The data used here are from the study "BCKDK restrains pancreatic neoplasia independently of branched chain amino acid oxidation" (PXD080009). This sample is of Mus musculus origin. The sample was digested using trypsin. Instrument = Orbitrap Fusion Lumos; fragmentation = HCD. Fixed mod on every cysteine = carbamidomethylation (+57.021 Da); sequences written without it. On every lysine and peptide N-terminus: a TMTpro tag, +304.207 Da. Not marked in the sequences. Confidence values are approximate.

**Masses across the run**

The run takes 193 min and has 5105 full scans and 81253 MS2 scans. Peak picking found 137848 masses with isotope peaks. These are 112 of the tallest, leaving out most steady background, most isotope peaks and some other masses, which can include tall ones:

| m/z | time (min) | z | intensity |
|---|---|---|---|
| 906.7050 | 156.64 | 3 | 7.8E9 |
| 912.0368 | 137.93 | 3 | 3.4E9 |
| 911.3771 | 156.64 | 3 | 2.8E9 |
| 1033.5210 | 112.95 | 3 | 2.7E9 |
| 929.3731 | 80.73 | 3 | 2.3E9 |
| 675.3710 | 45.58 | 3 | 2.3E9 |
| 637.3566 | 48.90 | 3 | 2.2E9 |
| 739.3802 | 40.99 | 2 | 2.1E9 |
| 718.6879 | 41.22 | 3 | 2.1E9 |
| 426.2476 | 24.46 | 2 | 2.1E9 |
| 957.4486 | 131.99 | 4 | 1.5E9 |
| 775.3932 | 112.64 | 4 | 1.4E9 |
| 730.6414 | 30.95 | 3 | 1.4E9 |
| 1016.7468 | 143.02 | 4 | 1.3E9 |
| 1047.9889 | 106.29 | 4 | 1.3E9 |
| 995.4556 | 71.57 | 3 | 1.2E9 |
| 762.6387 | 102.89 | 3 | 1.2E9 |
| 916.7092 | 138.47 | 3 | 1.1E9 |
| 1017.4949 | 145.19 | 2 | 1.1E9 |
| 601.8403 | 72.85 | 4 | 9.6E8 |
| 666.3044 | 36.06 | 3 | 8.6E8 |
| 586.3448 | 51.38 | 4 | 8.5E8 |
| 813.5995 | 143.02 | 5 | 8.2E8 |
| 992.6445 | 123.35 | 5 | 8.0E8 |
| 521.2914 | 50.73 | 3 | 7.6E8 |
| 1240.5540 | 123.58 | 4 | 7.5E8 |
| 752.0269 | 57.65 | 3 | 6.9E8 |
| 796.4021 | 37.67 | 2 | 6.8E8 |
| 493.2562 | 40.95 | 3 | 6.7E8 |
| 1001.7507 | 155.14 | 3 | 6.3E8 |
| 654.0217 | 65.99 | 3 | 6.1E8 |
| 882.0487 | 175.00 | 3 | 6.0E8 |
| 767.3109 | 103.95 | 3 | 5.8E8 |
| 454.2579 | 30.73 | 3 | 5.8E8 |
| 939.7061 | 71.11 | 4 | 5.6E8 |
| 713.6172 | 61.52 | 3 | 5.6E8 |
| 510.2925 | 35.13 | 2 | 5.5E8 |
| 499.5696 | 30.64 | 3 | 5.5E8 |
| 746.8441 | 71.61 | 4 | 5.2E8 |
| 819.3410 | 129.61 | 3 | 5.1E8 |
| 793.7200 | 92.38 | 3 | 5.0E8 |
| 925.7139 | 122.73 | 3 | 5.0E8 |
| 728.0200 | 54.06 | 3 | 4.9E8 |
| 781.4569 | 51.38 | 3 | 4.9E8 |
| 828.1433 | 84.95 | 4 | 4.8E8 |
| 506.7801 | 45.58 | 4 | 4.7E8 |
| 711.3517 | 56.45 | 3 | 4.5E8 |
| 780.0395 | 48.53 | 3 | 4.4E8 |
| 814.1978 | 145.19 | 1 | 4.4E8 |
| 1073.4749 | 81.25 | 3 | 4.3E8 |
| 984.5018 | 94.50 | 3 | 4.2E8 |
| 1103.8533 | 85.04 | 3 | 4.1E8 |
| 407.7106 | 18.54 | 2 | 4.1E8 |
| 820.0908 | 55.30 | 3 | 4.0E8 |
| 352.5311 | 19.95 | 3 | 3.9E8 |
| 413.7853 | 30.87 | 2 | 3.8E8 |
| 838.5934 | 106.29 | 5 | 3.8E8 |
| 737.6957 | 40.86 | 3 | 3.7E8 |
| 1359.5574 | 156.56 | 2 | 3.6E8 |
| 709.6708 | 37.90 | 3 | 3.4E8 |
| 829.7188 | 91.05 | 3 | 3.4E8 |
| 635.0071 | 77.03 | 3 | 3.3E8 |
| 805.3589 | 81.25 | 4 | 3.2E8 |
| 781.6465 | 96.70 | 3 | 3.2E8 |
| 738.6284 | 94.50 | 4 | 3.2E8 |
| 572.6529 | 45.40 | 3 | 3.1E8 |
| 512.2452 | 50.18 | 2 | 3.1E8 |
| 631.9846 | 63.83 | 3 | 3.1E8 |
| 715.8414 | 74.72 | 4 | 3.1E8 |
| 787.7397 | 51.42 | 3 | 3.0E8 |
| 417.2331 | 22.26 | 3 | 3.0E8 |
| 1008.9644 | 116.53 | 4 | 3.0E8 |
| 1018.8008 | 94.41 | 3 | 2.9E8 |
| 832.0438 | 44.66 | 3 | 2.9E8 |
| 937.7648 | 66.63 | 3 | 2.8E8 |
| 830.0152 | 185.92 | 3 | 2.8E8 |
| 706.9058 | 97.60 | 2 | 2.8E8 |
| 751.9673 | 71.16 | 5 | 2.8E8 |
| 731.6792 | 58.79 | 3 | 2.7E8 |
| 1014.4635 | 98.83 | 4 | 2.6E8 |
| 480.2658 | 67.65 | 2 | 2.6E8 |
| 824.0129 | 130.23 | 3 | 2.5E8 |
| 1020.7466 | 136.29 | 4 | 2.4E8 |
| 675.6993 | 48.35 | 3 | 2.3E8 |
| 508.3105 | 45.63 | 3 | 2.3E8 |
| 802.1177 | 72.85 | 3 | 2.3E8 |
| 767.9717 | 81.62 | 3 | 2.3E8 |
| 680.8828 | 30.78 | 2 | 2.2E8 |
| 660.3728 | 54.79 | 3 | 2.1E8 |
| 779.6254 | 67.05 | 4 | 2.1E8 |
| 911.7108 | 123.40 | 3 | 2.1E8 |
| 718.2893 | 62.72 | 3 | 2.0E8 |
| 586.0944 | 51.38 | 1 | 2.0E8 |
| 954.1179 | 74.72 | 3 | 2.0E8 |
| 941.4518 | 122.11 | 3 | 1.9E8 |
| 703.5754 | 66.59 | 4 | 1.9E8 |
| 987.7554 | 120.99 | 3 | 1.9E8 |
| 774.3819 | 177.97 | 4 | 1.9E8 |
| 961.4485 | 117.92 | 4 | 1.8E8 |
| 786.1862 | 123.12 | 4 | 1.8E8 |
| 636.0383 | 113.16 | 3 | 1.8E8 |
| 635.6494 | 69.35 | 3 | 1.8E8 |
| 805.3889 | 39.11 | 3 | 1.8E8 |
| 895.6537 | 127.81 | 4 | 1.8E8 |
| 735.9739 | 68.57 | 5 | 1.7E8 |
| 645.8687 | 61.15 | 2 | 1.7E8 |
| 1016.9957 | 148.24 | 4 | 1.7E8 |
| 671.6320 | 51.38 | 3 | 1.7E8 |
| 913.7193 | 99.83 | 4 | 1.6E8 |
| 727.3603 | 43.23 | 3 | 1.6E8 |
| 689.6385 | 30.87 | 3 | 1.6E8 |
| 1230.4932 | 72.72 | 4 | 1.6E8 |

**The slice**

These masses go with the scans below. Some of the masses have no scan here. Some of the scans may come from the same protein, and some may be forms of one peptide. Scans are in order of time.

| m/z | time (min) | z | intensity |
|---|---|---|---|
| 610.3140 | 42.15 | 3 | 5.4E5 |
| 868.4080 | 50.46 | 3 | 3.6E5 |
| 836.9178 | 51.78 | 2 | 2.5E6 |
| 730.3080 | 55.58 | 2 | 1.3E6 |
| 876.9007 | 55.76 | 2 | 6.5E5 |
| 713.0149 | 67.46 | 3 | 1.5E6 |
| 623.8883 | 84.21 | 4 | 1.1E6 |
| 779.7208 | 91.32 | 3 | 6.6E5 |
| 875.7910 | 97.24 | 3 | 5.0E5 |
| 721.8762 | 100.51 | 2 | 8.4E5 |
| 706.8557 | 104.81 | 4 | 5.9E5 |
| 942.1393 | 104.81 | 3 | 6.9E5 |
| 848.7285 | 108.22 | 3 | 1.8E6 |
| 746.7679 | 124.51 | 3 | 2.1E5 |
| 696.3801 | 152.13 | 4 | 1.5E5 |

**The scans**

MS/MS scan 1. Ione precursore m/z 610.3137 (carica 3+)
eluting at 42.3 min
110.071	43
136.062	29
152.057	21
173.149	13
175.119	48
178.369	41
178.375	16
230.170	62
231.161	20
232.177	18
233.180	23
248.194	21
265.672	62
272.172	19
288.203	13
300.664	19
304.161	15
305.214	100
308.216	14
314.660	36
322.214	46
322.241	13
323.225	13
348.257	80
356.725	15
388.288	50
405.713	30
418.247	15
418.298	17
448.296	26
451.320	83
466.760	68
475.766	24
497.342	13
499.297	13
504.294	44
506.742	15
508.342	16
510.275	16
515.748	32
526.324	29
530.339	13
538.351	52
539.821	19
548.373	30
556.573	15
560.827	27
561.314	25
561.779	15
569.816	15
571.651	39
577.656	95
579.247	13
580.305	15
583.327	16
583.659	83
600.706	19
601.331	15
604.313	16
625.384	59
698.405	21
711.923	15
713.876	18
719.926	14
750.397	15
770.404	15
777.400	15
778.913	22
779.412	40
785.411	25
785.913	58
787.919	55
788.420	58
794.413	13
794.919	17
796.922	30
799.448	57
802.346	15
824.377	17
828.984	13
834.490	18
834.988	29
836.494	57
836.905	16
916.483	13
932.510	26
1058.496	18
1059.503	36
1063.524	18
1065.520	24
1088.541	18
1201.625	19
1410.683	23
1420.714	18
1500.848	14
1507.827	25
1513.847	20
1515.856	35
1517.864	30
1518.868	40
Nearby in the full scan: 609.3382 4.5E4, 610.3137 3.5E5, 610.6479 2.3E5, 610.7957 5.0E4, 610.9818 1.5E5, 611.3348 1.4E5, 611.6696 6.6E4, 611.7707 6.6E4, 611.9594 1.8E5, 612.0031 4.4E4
Annotation: 451.320 y1 +K, 538.351 y2 +S, 625.384 y3 +S, 799.448 y5 +SS, 1088.541 y8 +SSD, 1201.625 y9 +I, 231.161 b1^2 +R, 314.660 b2^2 +S(ph), 515.748 b6^2, 530.339 b2-H3PO4, 265.672 b2-H3PO4^2, 322.214 b3-H3PO4^2, 405.713 b4-H2O^2, 932.510 b6-H3PO4, 466.760 b6-H3PO4^2, 506.742 b6-H2O^2, 510.275 b7-H3PO4^2, 577.656 parent-H3PO4^3, 604.313 parent-H2O^3, 305.214 tag ion
Call: RS(ph)ISSDSSSSK
Match probability: 99%

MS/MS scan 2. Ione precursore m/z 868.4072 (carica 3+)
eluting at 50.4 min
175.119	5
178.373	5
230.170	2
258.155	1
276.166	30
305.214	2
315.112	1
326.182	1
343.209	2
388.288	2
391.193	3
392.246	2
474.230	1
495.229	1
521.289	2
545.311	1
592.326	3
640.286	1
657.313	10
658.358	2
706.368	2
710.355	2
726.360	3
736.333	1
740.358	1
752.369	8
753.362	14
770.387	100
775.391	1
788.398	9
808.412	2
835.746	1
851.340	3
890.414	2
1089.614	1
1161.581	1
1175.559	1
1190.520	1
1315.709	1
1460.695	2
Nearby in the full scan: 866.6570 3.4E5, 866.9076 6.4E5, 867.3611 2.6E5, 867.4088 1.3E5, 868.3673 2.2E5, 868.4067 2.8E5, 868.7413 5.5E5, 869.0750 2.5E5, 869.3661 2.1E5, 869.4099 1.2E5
Annotation: 175.119 y1 +R, 343.209 y3 +PA, 657.313 y6 +PGC, 1089.614 y7 +K, 545.311 y7^2, 1315.709 y9 +PE, 658.358 y9^2, 808.412 y12^2 +GEN, 392.246 b1 +S, 521.289 b2 +E, 592.326 b3 +A, 706.368 b4 +N, 326.182 y3-NH3, 640.286 y6-NH3, 775.391 b5-H3PO4, 890.414 b6-H3PO4, 1190.520 b9-H3PO4, 835.746 parent-H3PO4^3, 305.214 tag ion
Call: SEANS(ph)N(deam)GENPEKPGCPAR
Match probability: 90%

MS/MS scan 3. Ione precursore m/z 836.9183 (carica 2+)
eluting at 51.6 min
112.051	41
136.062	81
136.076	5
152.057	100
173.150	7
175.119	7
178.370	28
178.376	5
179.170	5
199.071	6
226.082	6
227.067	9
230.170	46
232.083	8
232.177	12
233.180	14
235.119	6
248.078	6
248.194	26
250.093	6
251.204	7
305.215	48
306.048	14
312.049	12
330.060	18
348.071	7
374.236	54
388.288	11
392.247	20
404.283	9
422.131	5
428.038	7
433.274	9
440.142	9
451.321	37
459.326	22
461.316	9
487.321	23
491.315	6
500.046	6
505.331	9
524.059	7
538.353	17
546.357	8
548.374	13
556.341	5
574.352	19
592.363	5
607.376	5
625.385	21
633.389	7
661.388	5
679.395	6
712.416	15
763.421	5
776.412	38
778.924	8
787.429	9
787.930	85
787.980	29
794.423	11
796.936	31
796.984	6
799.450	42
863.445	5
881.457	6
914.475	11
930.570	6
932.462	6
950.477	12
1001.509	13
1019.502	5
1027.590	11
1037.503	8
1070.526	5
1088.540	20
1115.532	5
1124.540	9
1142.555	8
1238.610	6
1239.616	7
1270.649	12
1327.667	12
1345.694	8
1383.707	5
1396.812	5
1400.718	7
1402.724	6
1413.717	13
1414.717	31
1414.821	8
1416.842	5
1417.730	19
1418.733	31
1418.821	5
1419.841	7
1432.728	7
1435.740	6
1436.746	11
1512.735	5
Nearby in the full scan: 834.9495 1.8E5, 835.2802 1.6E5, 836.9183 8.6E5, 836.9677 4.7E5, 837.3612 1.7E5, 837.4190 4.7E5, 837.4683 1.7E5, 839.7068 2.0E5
Compared with scan 1, this peptide measures about 156.10 Da lighter. The peaks in common include scan 1's y1, y2, y3 and y5.
Annotation: 451.321 y1 +K, 538.353 y2 +S, 625.385 y3 +S, 712.416 y4 +S, 799.450 y5 +S, 914.475 y6 +D, 1001.509 y7 +S, 392.247 b1 +S, 505.331 b2 +I, 607.376 y3-H2O, 1070.526 y8-H3PO4, 487.321 b2-H2O, 574.352 b3-H3PO4, 661.388 b4-H3PO4, 776.412 b5-H3PO4, 863.445 b6-H3PO4, 950.477 b7-H3PO4, 1037.503 b8-H3PO4, 1124.540 b9-H3PO4, 787.930 parent-H3PO4^2, 305.215 tag ion
Call: SIS(ph)SDSSSSK
Match probability: 65%
Also possible: S(ph)ISSDSSSSK - 20%; SISS(ph)DSSSSK - 15%
Localization is not certain.

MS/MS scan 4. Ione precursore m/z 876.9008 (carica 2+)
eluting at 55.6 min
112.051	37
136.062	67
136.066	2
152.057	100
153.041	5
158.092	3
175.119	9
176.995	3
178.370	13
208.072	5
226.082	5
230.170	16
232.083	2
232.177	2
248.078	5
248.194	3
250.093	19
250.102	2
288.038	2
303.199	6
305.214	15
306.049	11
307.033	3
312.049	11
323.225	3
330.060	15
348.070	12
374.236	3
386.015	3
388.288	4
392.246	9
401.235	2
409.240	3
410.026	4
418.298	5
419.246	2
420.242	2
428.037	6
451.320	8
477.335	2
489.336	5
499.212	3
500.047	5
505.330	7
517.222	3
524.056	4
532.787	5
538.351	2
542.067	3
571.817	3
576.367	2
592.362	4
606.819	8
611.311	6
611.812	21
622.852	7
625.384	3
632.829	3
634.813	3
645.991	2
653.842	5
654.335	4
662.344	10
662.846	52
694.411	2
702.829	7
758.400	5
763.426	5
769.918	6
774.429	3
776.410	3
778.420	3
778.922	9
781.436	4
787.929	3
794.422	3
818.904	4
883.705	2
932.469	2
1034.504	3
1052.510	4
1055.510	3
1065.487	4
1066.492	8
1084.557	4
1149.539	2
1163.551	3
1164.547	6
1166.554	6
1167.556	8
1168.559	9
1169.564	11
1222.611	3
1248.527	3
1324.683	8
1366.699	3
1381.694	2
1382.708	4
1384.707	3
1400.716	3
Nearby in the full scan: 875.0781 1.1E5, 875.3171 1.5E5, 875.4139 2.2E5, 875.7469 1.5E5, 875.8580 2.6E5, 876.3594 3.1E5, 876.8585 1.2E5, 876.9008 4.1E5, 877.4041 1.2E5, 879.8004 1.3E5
Annotation: 451.320 y1 +K, 538.351 y2 +S, 625.384 y3 +S, 392.246 b1 +S, 505.330 b2 +I, 592.362 b3 +S, 694.411 y4-H3PO4, 781.436 y5-H3PO4, 776.410 b5-H3PO4, 477.335 a2, 305.214 tag ion
Call: SISS(ph)DSS(ph)SSK
Match probability: 45%
Also possible: SISS(ph)DS(ph)SSSK - 30%; SISSDS(ph)S(ph)SSK - 15%
Localization is not certain.

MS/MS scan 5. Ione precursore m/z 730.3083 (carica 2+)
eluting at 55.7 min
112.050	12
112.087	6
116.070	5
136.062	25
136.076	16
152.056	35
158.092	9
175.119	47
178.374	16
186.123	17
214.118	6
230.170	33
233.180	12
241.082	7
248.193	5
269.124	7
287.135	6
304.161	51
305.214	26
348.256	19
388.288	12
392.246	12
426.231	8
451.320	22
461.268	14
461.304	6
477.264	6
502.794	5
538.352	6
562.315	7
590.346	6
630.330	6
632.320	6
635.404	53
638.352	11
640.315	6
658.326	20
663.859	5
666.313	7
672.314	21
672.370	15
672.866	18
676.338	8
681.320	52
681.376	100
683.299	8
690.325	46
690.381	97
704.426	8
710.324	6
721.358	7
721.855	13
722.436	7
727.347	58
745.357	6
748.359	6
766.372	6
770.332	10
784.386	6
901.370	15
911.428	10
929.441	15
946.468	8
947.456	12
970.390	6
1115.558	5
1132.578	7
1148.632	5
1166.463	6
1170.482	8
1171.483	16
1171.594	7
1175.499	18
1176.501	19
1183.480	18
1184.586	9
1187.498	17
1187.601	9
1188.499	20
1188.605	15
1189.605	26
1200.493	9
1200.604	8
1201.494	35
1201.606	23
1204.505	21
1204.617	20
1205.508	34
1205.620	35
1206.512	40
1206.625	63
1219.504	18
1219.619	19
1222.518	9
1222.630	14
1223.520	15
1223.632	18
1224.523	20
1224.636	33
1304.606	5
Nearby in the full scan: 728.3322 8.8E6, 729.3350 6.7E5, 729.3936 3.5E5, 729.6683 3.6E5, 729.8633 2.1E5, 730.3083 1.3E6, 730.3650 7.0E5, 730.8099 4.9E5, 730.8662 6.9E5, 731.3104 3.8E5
Annotation: 175.119 y1 +R, 304.161 y2 +E, 683.299 y5 +SYE, 770.332 y6 +S, 901.370 y7 +M, 392.246 b1 +S, 158.092 y1-NH3, 287.135 y2-NH3, 970.390 y8-H3PO4, 461.268 b2-H3PO4, 766.372 b5-H3PO4, 929.441 b6-H3PO4, 681.320 parent-H3PO4^2, 112.087 R-NH3 immonium, 136.076 Y immonium, 305.214 tag ion
Call: SS(ph)MSSYEER
Match probability: 98%

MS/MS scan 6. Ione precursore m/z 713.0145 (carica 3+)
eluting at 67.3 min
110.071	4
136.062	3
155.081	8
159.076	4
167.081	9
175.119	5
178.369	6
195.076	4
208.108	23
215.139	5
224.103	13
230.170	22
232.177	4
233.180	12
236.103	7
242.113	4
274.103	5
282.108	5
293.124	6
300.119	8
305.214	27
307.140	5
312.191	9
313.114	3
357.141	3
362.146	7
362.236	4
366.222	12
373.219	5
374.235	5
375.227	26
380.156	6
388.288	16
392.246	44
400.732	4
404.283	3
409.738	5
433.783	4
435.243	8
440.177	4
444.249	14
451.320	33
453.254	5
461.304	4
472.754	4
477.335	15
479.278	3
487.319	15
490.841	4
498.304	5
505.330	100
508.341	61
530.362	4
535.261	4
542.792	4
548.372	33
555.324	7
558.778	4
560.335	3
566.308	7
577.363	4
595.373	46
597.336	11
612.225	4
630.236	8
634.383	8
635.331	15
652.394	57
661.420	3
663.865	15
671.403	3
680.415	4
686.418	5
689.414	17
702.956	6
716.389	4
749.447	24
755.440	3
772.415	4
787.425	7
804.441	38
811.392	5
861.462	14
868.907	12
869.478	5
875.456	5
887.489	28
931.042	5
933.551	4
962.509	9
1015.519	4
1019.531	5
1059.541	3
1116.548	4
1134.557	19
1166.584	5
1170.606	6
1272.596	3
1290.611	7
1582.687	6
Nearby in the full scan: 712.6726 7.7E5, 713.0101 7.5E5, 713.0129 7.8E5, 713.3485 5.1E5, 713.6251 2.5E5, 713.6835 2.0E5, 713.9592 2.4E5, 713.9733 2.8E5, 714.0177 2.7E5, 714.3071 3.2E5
Annotation: 451.320 y1 +K, 508.341 y2 +G, 595.373 y3 +S, 652.394 y4 +G, 749.447 y5 +P, 375.227 y5^2, 392.246 b1 +S, 505.330 b2 +L, 689.414 b4 +PS, 804.441 b5 +D, 861.462 b6 +G, 962.509 b7 +T, 1019.531 b8 +G, 1134.557 b9 +D, 577.363 y3-H2O, 634.383 y4-H2O, 366.222 y5-H2O^2, 409.738 y6-H3PO4^2, 453.254 y7-H3PO4^2, 487.319 b2-H2O, 671.403 b4-H2O, 1116.548 b9-H2O, 1290.611 b11-H3PO4, 477.335 a2, 661.420 a4, 155.081 int(PG), 159.076 int(GT), 224.103 int(PGS-H2O), 242.113 int(PGS), 274.103 int(DGT), 282.108 int(PSD-H2O), 300.119 int(PSD), 357.141 int(PSDG), 305.214 tag ion
Call: SLPSDGTGDSS(ph)PGSGK
Match probability: 95%

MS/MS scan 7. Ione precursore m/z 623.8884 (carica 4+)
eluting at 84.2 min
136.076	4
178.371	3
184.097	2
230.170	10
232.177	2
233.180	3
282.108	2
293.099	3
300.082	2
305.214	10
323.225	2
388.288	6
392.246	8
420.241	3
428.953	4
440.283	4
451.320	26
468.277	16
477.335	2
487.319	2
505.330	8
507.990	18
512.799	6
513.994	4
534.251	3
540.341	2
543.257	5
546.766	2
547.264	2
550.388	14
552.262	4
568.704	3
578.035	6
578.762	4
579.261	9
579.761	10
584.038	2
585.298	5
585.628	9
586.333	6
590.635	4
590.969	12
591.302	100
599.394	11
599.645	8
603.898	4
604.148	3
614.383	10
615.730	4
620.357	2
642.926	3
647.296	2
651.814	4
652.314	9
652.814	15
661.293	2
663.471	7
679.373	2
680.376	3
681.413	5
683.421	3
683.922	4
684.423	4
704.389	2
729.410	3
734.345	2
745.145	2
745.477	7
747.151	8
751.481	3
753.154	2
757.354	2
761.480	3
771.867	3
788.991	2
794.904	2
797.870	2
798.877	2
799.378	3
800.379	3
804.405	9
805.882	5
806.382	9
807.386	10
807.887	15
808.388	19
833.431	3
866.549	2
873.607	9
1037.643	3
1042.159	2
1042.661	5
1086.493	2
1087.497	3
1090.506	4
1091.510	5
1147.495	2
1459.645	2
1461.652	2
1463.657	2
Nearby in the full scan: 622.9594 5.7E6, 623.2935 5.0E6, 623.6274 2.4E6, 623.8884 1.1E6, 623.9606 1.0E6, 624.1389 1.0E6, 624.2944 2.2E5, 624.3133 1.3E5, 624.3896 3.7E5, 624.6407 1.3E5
Annotation: 451.320 y1 +K, 550.388 y2 +V, 663.471 y3 +I, 873.607 y5 +PL, 420.241 b1 +D, 642.926 b3^2 +KK, 428.953 b3^3, 681.413 b10^3, 761.480 b6-H3PO4^2, 866.549 b8-H3PO4^2, 392.246 a1, 599.394 parent-H3PO4^4, 305.214 tag ion, 599.645 parent-H3PO4^4+i
Call: DKKPAS(ph)PLIVK
Match probability: 99%

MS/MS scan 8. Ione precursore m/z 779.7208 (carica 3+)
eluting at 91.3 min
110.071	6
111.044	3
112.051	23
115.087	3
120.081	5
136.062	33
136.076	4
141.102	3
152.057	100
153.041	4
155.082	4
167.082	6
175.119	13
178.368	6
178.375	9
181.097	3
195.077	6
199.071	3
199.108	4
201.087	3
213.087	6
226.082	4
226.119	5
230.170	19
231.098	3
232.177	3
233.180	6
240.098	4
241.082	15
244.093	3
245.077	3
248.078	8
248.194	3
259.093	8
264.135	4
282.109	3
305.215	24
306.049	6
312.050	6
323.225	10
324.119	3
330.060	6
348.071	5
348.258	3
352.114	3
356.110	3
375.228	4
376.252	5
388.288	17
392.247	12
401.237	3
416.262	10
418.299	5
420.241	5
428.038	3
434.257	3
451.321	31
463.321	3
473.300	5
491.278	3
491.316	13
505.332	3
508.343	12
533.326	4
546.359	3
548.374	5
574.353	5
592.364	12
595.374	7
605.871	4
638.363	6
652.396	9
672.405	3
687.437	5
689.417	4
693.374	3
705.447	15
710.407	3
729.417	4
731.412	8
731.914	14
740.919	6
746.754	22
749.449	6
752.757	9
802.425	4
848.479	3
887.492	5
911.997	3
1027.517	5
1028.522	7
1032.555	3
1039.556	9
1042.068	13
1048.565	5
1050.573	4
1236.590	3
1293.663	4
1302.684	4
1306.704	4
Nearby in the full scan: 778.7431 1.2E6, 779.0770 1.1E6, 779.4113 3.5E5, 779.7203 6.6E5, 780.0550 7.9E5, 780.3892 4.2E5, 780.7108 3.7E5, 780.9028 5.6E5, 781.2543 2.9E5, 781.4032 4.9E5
Annotation: 451.321 y1 +K, 508.343 y2 +G, 595.374 y3 +S, 652.396 y4 +G, 749.449 y5 +P, 375.228 y5^2, 392.247 b1 +S, 505.332 b2 +L, 592.364 b3 +S, 705.447 b4 +L, 491.316 y2-NH3, 574.353 b3-H2O, 687.437 b4-H2O, 305.215 tag ion
Call: SLSLPSDGTGDSS(ph)PGSGK
Match probability: 45%
Also possible: SLSLPS(ph)DGTGDSSPGSGK - 25%; SLSLPSDGTGDS(ph)SPGSGK - 20%; SLSLPSDGT(ph)GDSSPGSGK - 5%
Localization is not certain.

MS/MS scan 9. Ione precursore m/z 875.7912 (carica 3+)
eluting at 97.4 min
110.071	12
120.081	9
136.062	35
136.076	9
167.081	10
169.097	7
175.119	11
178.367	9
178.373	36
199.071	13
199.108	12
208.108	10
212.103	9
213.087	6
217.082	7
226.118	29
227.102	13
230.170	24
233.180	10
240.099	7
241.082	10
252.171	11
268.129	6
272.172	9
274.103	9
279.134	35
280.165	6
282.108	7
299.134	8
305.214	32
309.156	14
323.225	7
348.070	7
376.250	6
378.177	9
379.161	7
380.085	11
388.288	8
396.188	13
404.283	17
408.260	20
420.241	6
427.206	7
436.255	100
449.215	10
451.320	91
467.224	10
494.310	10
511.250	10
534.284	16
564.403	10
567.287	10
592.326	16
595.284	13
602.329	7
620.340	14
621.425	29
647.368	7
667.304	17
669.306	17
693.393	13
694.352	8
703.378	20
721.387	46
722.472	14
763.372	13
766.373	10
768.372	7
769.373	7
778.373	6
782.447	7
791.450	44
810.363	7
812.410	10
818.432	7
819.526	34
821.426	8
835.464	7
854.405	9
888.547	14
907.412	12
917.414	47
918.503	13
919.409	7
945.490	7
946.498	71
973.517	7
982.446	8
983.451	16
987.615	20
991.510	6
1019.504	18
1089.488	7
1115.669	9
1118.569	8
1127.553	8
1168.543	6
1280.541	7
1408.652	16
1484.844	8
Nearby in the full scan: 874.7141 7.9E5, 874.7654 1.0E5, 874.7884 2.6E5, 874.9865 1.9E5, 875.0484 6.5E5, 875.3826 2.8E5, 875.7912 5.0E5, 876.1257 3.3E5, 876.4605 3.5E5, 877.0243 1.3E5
Annotation: 451.320 y1 +K, 564.403 y2 +I, 621.425 y3 +G, 722.472 y4 +T, 819.526 y5 +P, 436.255 b1 +M, 620.340 b3 +PS, 721.387 b4 +T, 818.432 b5 +P, 946.498 b6 +Q, 888.547 y6-H3PO4, 987.615 y7-H3PO4, 494.310 y7-H3PO4^2, 1115.669 y9-H3PO4, 1484.844 y13-H3PO4, 791.450 y14-H3PO4^2, 602.329 b3-H2O, 703.378 b4-H2O, 408.260 a1, 693.393 a4, 918.503 a6, 299.134 int(PNS), 309.156 int(PPN), 396.188 int(PPNS), 467.224 int(PPNSA), 511.250 int(PSTPQ), 305.214 tag ion
Call: MPSTPQPPNSAGAVS(ph)PTGIK
Match probability: 99%

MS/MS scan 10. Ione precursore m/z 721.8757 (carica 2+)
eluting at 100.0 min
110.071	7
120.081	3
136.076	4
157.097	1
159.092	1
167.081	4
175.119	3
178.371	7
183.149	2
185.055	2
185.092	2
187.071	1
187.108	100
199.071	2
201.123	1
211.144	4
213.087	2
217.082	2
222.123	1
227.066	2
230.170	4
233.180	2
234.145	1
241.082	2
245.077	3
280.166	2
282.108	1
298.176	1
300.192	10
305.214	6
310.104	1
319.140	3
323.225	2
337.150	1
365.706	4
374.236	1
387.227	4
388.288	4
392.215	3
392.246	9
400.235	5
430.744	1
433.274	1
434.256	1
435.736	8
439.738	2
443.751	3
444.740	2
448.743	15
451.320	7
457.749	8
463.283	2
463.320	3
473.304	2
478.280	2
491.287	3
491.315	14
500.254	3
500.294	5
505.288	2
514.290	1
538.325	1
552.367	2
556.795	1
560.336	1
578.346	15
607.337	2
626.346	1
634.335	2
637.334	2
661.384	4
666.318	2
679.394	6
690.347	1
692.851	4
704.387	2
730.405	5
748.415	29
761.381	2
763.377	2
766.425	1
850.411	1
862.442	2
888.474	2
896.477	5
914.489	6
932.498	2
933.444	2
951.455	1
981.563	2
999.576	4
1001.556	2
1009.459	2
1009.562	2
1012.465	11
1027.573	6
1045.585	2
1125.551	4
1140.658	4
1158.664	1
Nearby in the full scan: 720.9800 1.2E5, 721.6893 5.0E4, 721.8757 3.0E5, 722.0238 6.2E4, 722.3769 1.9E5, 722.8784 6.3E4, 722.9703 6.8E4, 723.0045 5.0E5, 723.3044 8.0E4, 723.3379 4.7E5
Annotation: 187.108 y2 +PA, 300.192 y3 +L, 392.246 b1 +S, 491.315 b2 +V, 578.346 b3 +S, 679.394 b4 +T, 473.304 b2-H2O, 560.336 b3-H2O, 661.384 b4-H2O, 748.415 b5-H3PO4, 932.498 b7-H3PO4, 1012.465 b7-H2O, 1045.585 b8-H3PO4, 1125.551 b8-H2O, 1158.664 b9-H3PO4, 463.320 a2, 157.097 int(PS-CO), 167.081 int(PS-H2O), 183.149 int(LP-CO), 185.092 int(PS), 201.123 int(SI), 211.144 int(LP), 280.166 int(PSI-H2O), 298.176 int(PSI), 305.214 tag ion
Call: SVSTS(ph)PSILPA
Match probability: 70%
Also possible: SVSTSPS(ph)ILPA - 30%
Localization is not certain.

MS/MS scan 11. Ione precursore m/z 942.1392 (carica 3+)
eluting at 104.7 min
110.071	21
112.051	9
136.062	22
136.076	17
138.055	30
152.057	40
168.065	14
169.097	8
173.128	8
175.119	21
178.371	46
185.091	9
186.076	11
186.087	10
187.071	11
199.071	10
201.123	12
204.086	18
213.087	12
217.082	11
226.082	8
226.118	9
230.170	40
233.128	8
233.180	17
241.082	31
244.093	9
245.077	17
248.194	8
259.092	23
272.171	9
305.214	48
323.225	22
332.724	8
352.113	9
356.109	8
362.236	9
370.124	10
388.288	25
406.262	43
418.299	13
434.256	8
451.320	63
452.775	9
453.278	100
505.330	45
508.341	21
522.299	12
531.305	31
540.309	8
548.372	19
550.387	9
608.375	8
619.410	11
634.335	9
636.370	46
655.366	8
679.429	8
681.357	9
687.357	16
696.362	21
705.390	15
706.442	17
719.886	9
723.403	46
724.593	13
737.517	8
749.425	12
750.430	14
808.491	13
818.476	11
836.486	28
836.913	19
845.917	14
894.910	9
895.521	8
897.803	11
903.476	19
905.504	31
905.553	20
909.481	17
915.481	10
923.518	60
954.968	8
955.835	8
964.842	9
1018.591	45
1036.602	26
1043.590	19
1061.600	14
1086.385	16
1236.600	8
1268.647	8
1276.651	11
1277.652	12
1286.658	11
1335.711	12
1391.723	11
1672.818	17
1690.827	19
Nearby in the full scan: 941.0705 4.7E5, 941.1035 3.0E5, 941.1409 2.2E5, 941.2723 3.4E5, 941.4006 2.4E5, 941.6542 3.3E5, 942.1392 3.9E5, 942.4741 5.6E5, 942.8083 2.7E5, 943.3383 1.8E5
Annotation: 175.119 y1 +R, 332.724 y3^2 +GK, 808.491 y5 +GS, 905.553 y6 +P, 453.278 y6^2, 894.910 y15^2, 406.262 b1 +T, 505.330 b2 +V, 636.370 b3 +M, 723.403 b4 +S, 836.486 b5 +L, 923.518 b6 +S, 1036.602 b7 +L, 1335.711 b10 +PSD, 1061.600 y8-H3PO4, 531.305 y8-H3PO4^2, 1391.723 y12-H3PO4, 696.362 y12-H3PO4^2, 1690.827 y15-H3PO4, 845.917 y15-H3PO4^2, 705.390 b4-H2O, 818.476 b5-H2O, 905.504 b6-H2O, 1018.591 b7-H2O, 1276.651 b21-H3PO4^2, 608.375 a3, 895.521 a6, 909.481 parent-H3PO4^3, 305.214 tag ion
Call: TVMSLSLPSDGTGDSS(ph)PGSGKR
Match probability: 85%
Also possible: TVMSLSLPSDGTGDS(ph)SPGSGKR - 15%
Localization is not certain.

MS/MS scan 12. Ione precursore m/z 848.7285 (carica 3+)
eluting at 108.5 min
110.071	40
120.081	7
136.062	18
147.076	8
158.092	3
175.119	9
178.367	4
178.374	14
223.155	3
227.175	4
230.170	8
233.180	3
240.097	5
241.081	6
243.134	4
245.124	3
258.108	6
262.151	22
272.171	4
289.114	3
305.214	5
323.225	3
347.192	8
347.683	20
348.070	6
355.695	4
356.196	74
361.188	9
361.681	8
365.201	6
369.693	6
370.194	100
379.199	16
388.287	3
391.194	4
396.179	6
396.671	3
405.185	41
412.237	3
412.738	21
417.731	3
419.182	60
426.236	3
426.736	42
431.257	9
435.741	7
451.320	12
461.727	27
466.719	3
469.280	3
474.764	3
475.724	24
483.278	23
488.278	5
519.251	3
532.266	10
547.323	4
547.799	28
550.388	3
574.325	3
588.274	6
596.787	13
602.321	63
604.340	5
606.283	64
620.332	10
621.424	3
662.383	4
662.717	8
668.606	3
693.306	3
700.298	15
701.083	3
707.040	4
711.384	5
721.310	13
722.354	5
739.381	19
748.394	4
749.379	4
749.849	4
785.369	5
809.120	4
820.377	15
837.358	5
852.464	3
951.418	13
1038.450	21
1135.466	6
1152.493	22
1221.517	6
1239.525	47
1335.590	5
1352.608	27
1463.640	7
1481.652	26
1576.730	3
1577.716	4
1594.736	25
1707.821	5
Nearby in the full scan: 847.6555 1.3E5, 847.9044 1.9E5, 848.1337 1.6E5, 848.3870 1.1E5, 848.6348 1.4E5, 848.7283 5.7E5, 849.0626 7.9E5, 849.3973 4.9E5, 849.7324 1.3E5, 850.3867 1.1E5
Annotation: 175.119 y1 +R, 262.151 y2 +S, 391.194 y3 +E, 519.251 y4 +Q, 606.283 y5 +S, 721.310 y6 +D, 820.377 y7 +V, 951.418 y8 +M, 1038.450 y9 +S, 1152.493 y10 +N, 1239.525 y11 +S, 1352.608 y12 +L, 1481.652 y13 +E, 1594.736 y14 +L, 1707.821 y15 +L, 700.298 b4, 837.358 b5 +H, 419.182 b5^2, 475.724 b6^2 +L, 532.266 b7^2 +L, 596.787 b8^2 +E, 158.092 y1-NH3, 245.124 y2-NH3, 588.274 y5-H2O, 1135.466 y10-NH3, 1221.517 y11-H2O, 1335.590 y12-NH3, 1463.640 y13-H2O, 1577.716 y14-NH3, 431.257 b2-H3PO4, 488.278 b3-H3PO4, 602.321 b4-H3PO4, 739.381 b5-H3PO4, 370.194 b5-H3PO4^2, 852.464 b6-H3PO4, 426.736 b6-H3PO4^2, 466.719 b6-H2O^2, 483.278 b7-H3PO4^2, 547.799 b8-H3PO4^2, 604.340 b9-H3PO4^2, 1576.730 b12-NH3, 748.394 b12-H3PO4^2, 227.175 int(LL), 240.097 int(QE-H2O), 243.134 int(LE), 258.108 int(QE), 289.114 int(SNS), 110.071 H immonium, 305.214 tag ion
Call: GS(ph)GNHLLELSNSMVDSQESR
Match probability: 99%

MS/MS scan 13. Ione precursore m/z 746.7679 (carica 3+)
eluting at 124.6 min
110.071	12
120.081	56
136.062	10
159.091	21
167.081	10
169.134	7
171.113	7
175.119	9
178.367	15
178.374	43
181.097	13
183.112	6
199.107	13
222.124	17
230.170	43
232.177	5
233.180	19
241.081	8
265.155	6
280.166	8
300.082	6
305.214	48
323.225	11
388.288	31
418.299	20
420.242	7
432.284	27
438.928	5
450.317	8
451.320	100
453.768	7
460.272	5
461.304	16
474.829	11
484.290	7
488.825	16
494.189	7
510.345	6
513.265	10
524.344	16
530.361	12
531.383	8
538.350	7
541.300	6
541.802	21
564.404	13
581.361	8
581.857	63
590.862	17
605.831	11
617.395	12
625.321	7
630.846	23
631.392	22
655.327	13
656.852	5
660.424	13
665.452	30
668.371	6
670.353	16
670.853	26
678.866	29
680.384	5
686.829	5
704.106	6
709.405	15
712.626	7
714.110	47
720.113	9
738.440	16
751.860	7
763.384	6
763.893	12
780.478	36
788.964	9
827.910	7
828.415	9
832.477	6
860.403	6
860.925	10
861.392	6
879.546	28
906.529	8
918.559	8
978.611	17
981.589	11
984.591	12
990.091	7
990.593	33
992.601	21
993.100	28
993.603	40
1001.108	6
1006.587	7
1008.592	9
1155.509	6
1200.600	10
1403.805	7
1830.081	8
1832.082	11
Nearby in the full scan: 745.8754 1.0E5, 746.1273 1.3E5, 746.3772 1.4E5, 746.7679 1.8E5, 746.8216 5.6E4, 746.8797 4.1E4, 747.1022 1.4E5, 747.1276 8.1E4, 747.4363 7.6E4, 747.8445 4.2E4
Annotation: 451.320 y1 +K, 564.404 y2 +L, 665.452 y3 +T, 780.478 y4 +D, 879.546 y5 +V, 978.611 y6 +V, 630.846 b6^2, 680.384 b7^2 +V, 1403.805 y11-H3PO4, 432.284 b3-H3PO4^2, 488.825 b4-H3PO4^2, 524.344 b5-H3PO4^2, 581.857 b6-H3PO4^2, 631.392 b7-H3PO4^2, 738.440 b9-H3PO4^2, 788.964 b10-H3PO4^2, 714.110 parent-H3PO4^3, 305.214 tag ion
Call: KGS(ph)LADVVDTLK
Match probability: 99%

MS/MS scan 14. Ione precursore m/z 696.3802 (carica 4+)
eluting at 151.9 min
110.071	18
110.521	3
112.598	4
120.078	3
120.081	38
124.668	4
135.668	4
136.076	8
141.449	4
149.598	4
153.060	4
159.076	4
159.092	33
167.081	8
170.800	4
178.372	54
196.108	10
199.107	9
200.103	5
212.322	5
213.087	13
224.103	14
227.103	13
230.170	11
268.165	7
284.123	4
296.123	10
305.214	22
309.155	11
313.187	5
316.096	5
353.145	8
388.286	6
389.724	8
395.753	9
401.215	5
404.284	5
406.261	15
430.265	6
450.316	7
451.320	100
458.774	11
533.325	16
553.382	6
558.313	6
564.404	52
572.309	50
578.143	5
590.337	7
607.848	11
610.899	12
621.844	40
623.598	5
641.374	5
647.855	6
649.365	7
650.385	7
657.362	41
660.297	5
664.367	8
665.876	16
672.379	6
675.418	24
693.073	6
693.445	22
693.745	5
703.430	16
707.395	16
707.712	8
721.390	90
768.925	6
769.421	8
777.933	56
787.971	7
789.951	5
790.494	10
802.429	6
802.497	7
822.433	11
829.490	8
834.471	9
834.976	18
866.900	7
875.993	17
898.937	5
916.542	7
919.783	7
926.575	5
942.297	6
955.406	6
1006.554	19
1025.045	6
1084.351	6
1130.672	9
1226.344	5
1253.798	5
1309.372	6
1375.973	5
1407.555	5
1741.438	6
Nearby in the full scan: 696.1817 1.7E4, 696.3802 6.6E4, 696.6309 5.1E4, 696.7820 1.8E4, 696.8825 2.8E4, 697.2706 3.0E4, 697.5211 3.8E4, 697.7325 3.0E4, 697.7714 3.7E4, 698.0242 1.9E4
Annotation: 451.320 y1 +K, 564.404 y2 +L, 693.445 y3 +E, 790.494 y4 +P, 395.753 y4^2, 406.261 b1 +T, 650.385 b3 +PF, 1006.554 b6 +QVE, 572.309 b7^2 +H, 621.844 b8^2 +V, 657.362 b9^2 +A, 721.390 b10^2 +Q, 777.933 b11^2 +L, 834.471 b12^2 +L, 430.265 y5-H3PO4^2, 916.542 y6-H3PO4, 458.774 y6-H3PO4^2, 1130.672 y8-H3PO4, 768.925 b11-H2O^2, 769.421 b11-NH3^2, 875.993 b13-H2O^2, 159.076 int(TG), 199.107 int(PE-CO), 200.103 int(AQ), 227.103 int(PE), 313.187 int(AQL), 110.071 H immonium, 120.081 F immonium, 305.214 tag ion, 834.976 b12^2+i
Call: TPFQVEHVAQLLTGS(ph)PELK
Match probability: 98%

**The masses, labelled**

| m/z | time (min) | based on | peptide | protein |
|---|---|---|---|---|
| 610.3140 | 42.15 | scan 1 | RS(ph)ISSDSSSSK | Gprin3 |
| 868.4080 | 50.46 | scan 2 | SEANS(ph)N(deam)GENPEKPGCPAR | Gprin3 |
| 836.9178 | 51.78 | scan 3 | SIS(ph)SDSSSSK (site uncertain) | Gprin3 |
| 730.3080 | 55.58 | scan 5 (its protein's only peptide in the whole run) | SS(ph)MSSYEER | Fez2 (rests on one peptide) |
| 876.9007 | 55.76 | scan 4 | SISS(ph)DSS(ph)SSK (site uncertain) | Gprin3 |
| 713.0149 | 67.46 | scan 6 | SLPSDGTGDSS(ph)PGSGK | Gprin3 |
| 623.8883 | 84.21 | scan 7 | DKKPAS(ph)PLIVK | Gprin3 |
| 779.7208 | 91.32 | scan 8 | SLSLPSDGTGDSS(ph)PGSGK (site uncertain) | Gprin3 |
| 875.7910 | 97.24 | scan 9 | MPSTPQPPNSAGAVS(ph)PTGIK | Sox6 |
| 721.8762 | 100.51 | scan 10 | SVSTS(ph)PSILPA (site uncertain) | Gprin3 |
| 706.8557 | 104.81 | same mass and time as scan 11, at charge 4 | TVMSLSLPSDGTGDSS(ph)PGSGKR (site uncertain) | Gprin3 |
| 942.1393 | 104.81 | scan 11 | TVMSLSLPSDGTGDSS(ph)PGSGKR (site uncertain) | Gprin3 |
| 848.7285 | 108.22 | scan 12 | GS(ph)GNHLLELSNSMVDSQESR | Gprin3 |
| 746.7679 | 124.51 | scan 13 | KGS(ph)LADVVDTLK | Sox6 (or a close relative) |
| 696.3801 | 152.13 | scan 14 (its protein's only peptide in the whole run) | TPFQVEHVAQLLTGS(ph)PELK | Dcps (rests on one peptide) |

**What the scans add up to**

- Scans 1, 2, 3, 4, 6, 7, 8, 10, 11 and 12: 9 peptides of G protein-regulated inducer of neurite outgrowth 3 (Gprin3, Q8BWS5). These scans cover residues 156-173, 323-333, 358-377, 526-536, 590-611 and 720-730 of its 763 residues.
- Scans 9 and 13: 2 peptides of Transcription factor SOX-6 (Sox6, P40645). These scans cover residues 124-135 and 385-404 of its 827 residues. 1 of the peptides could also come from a close relative.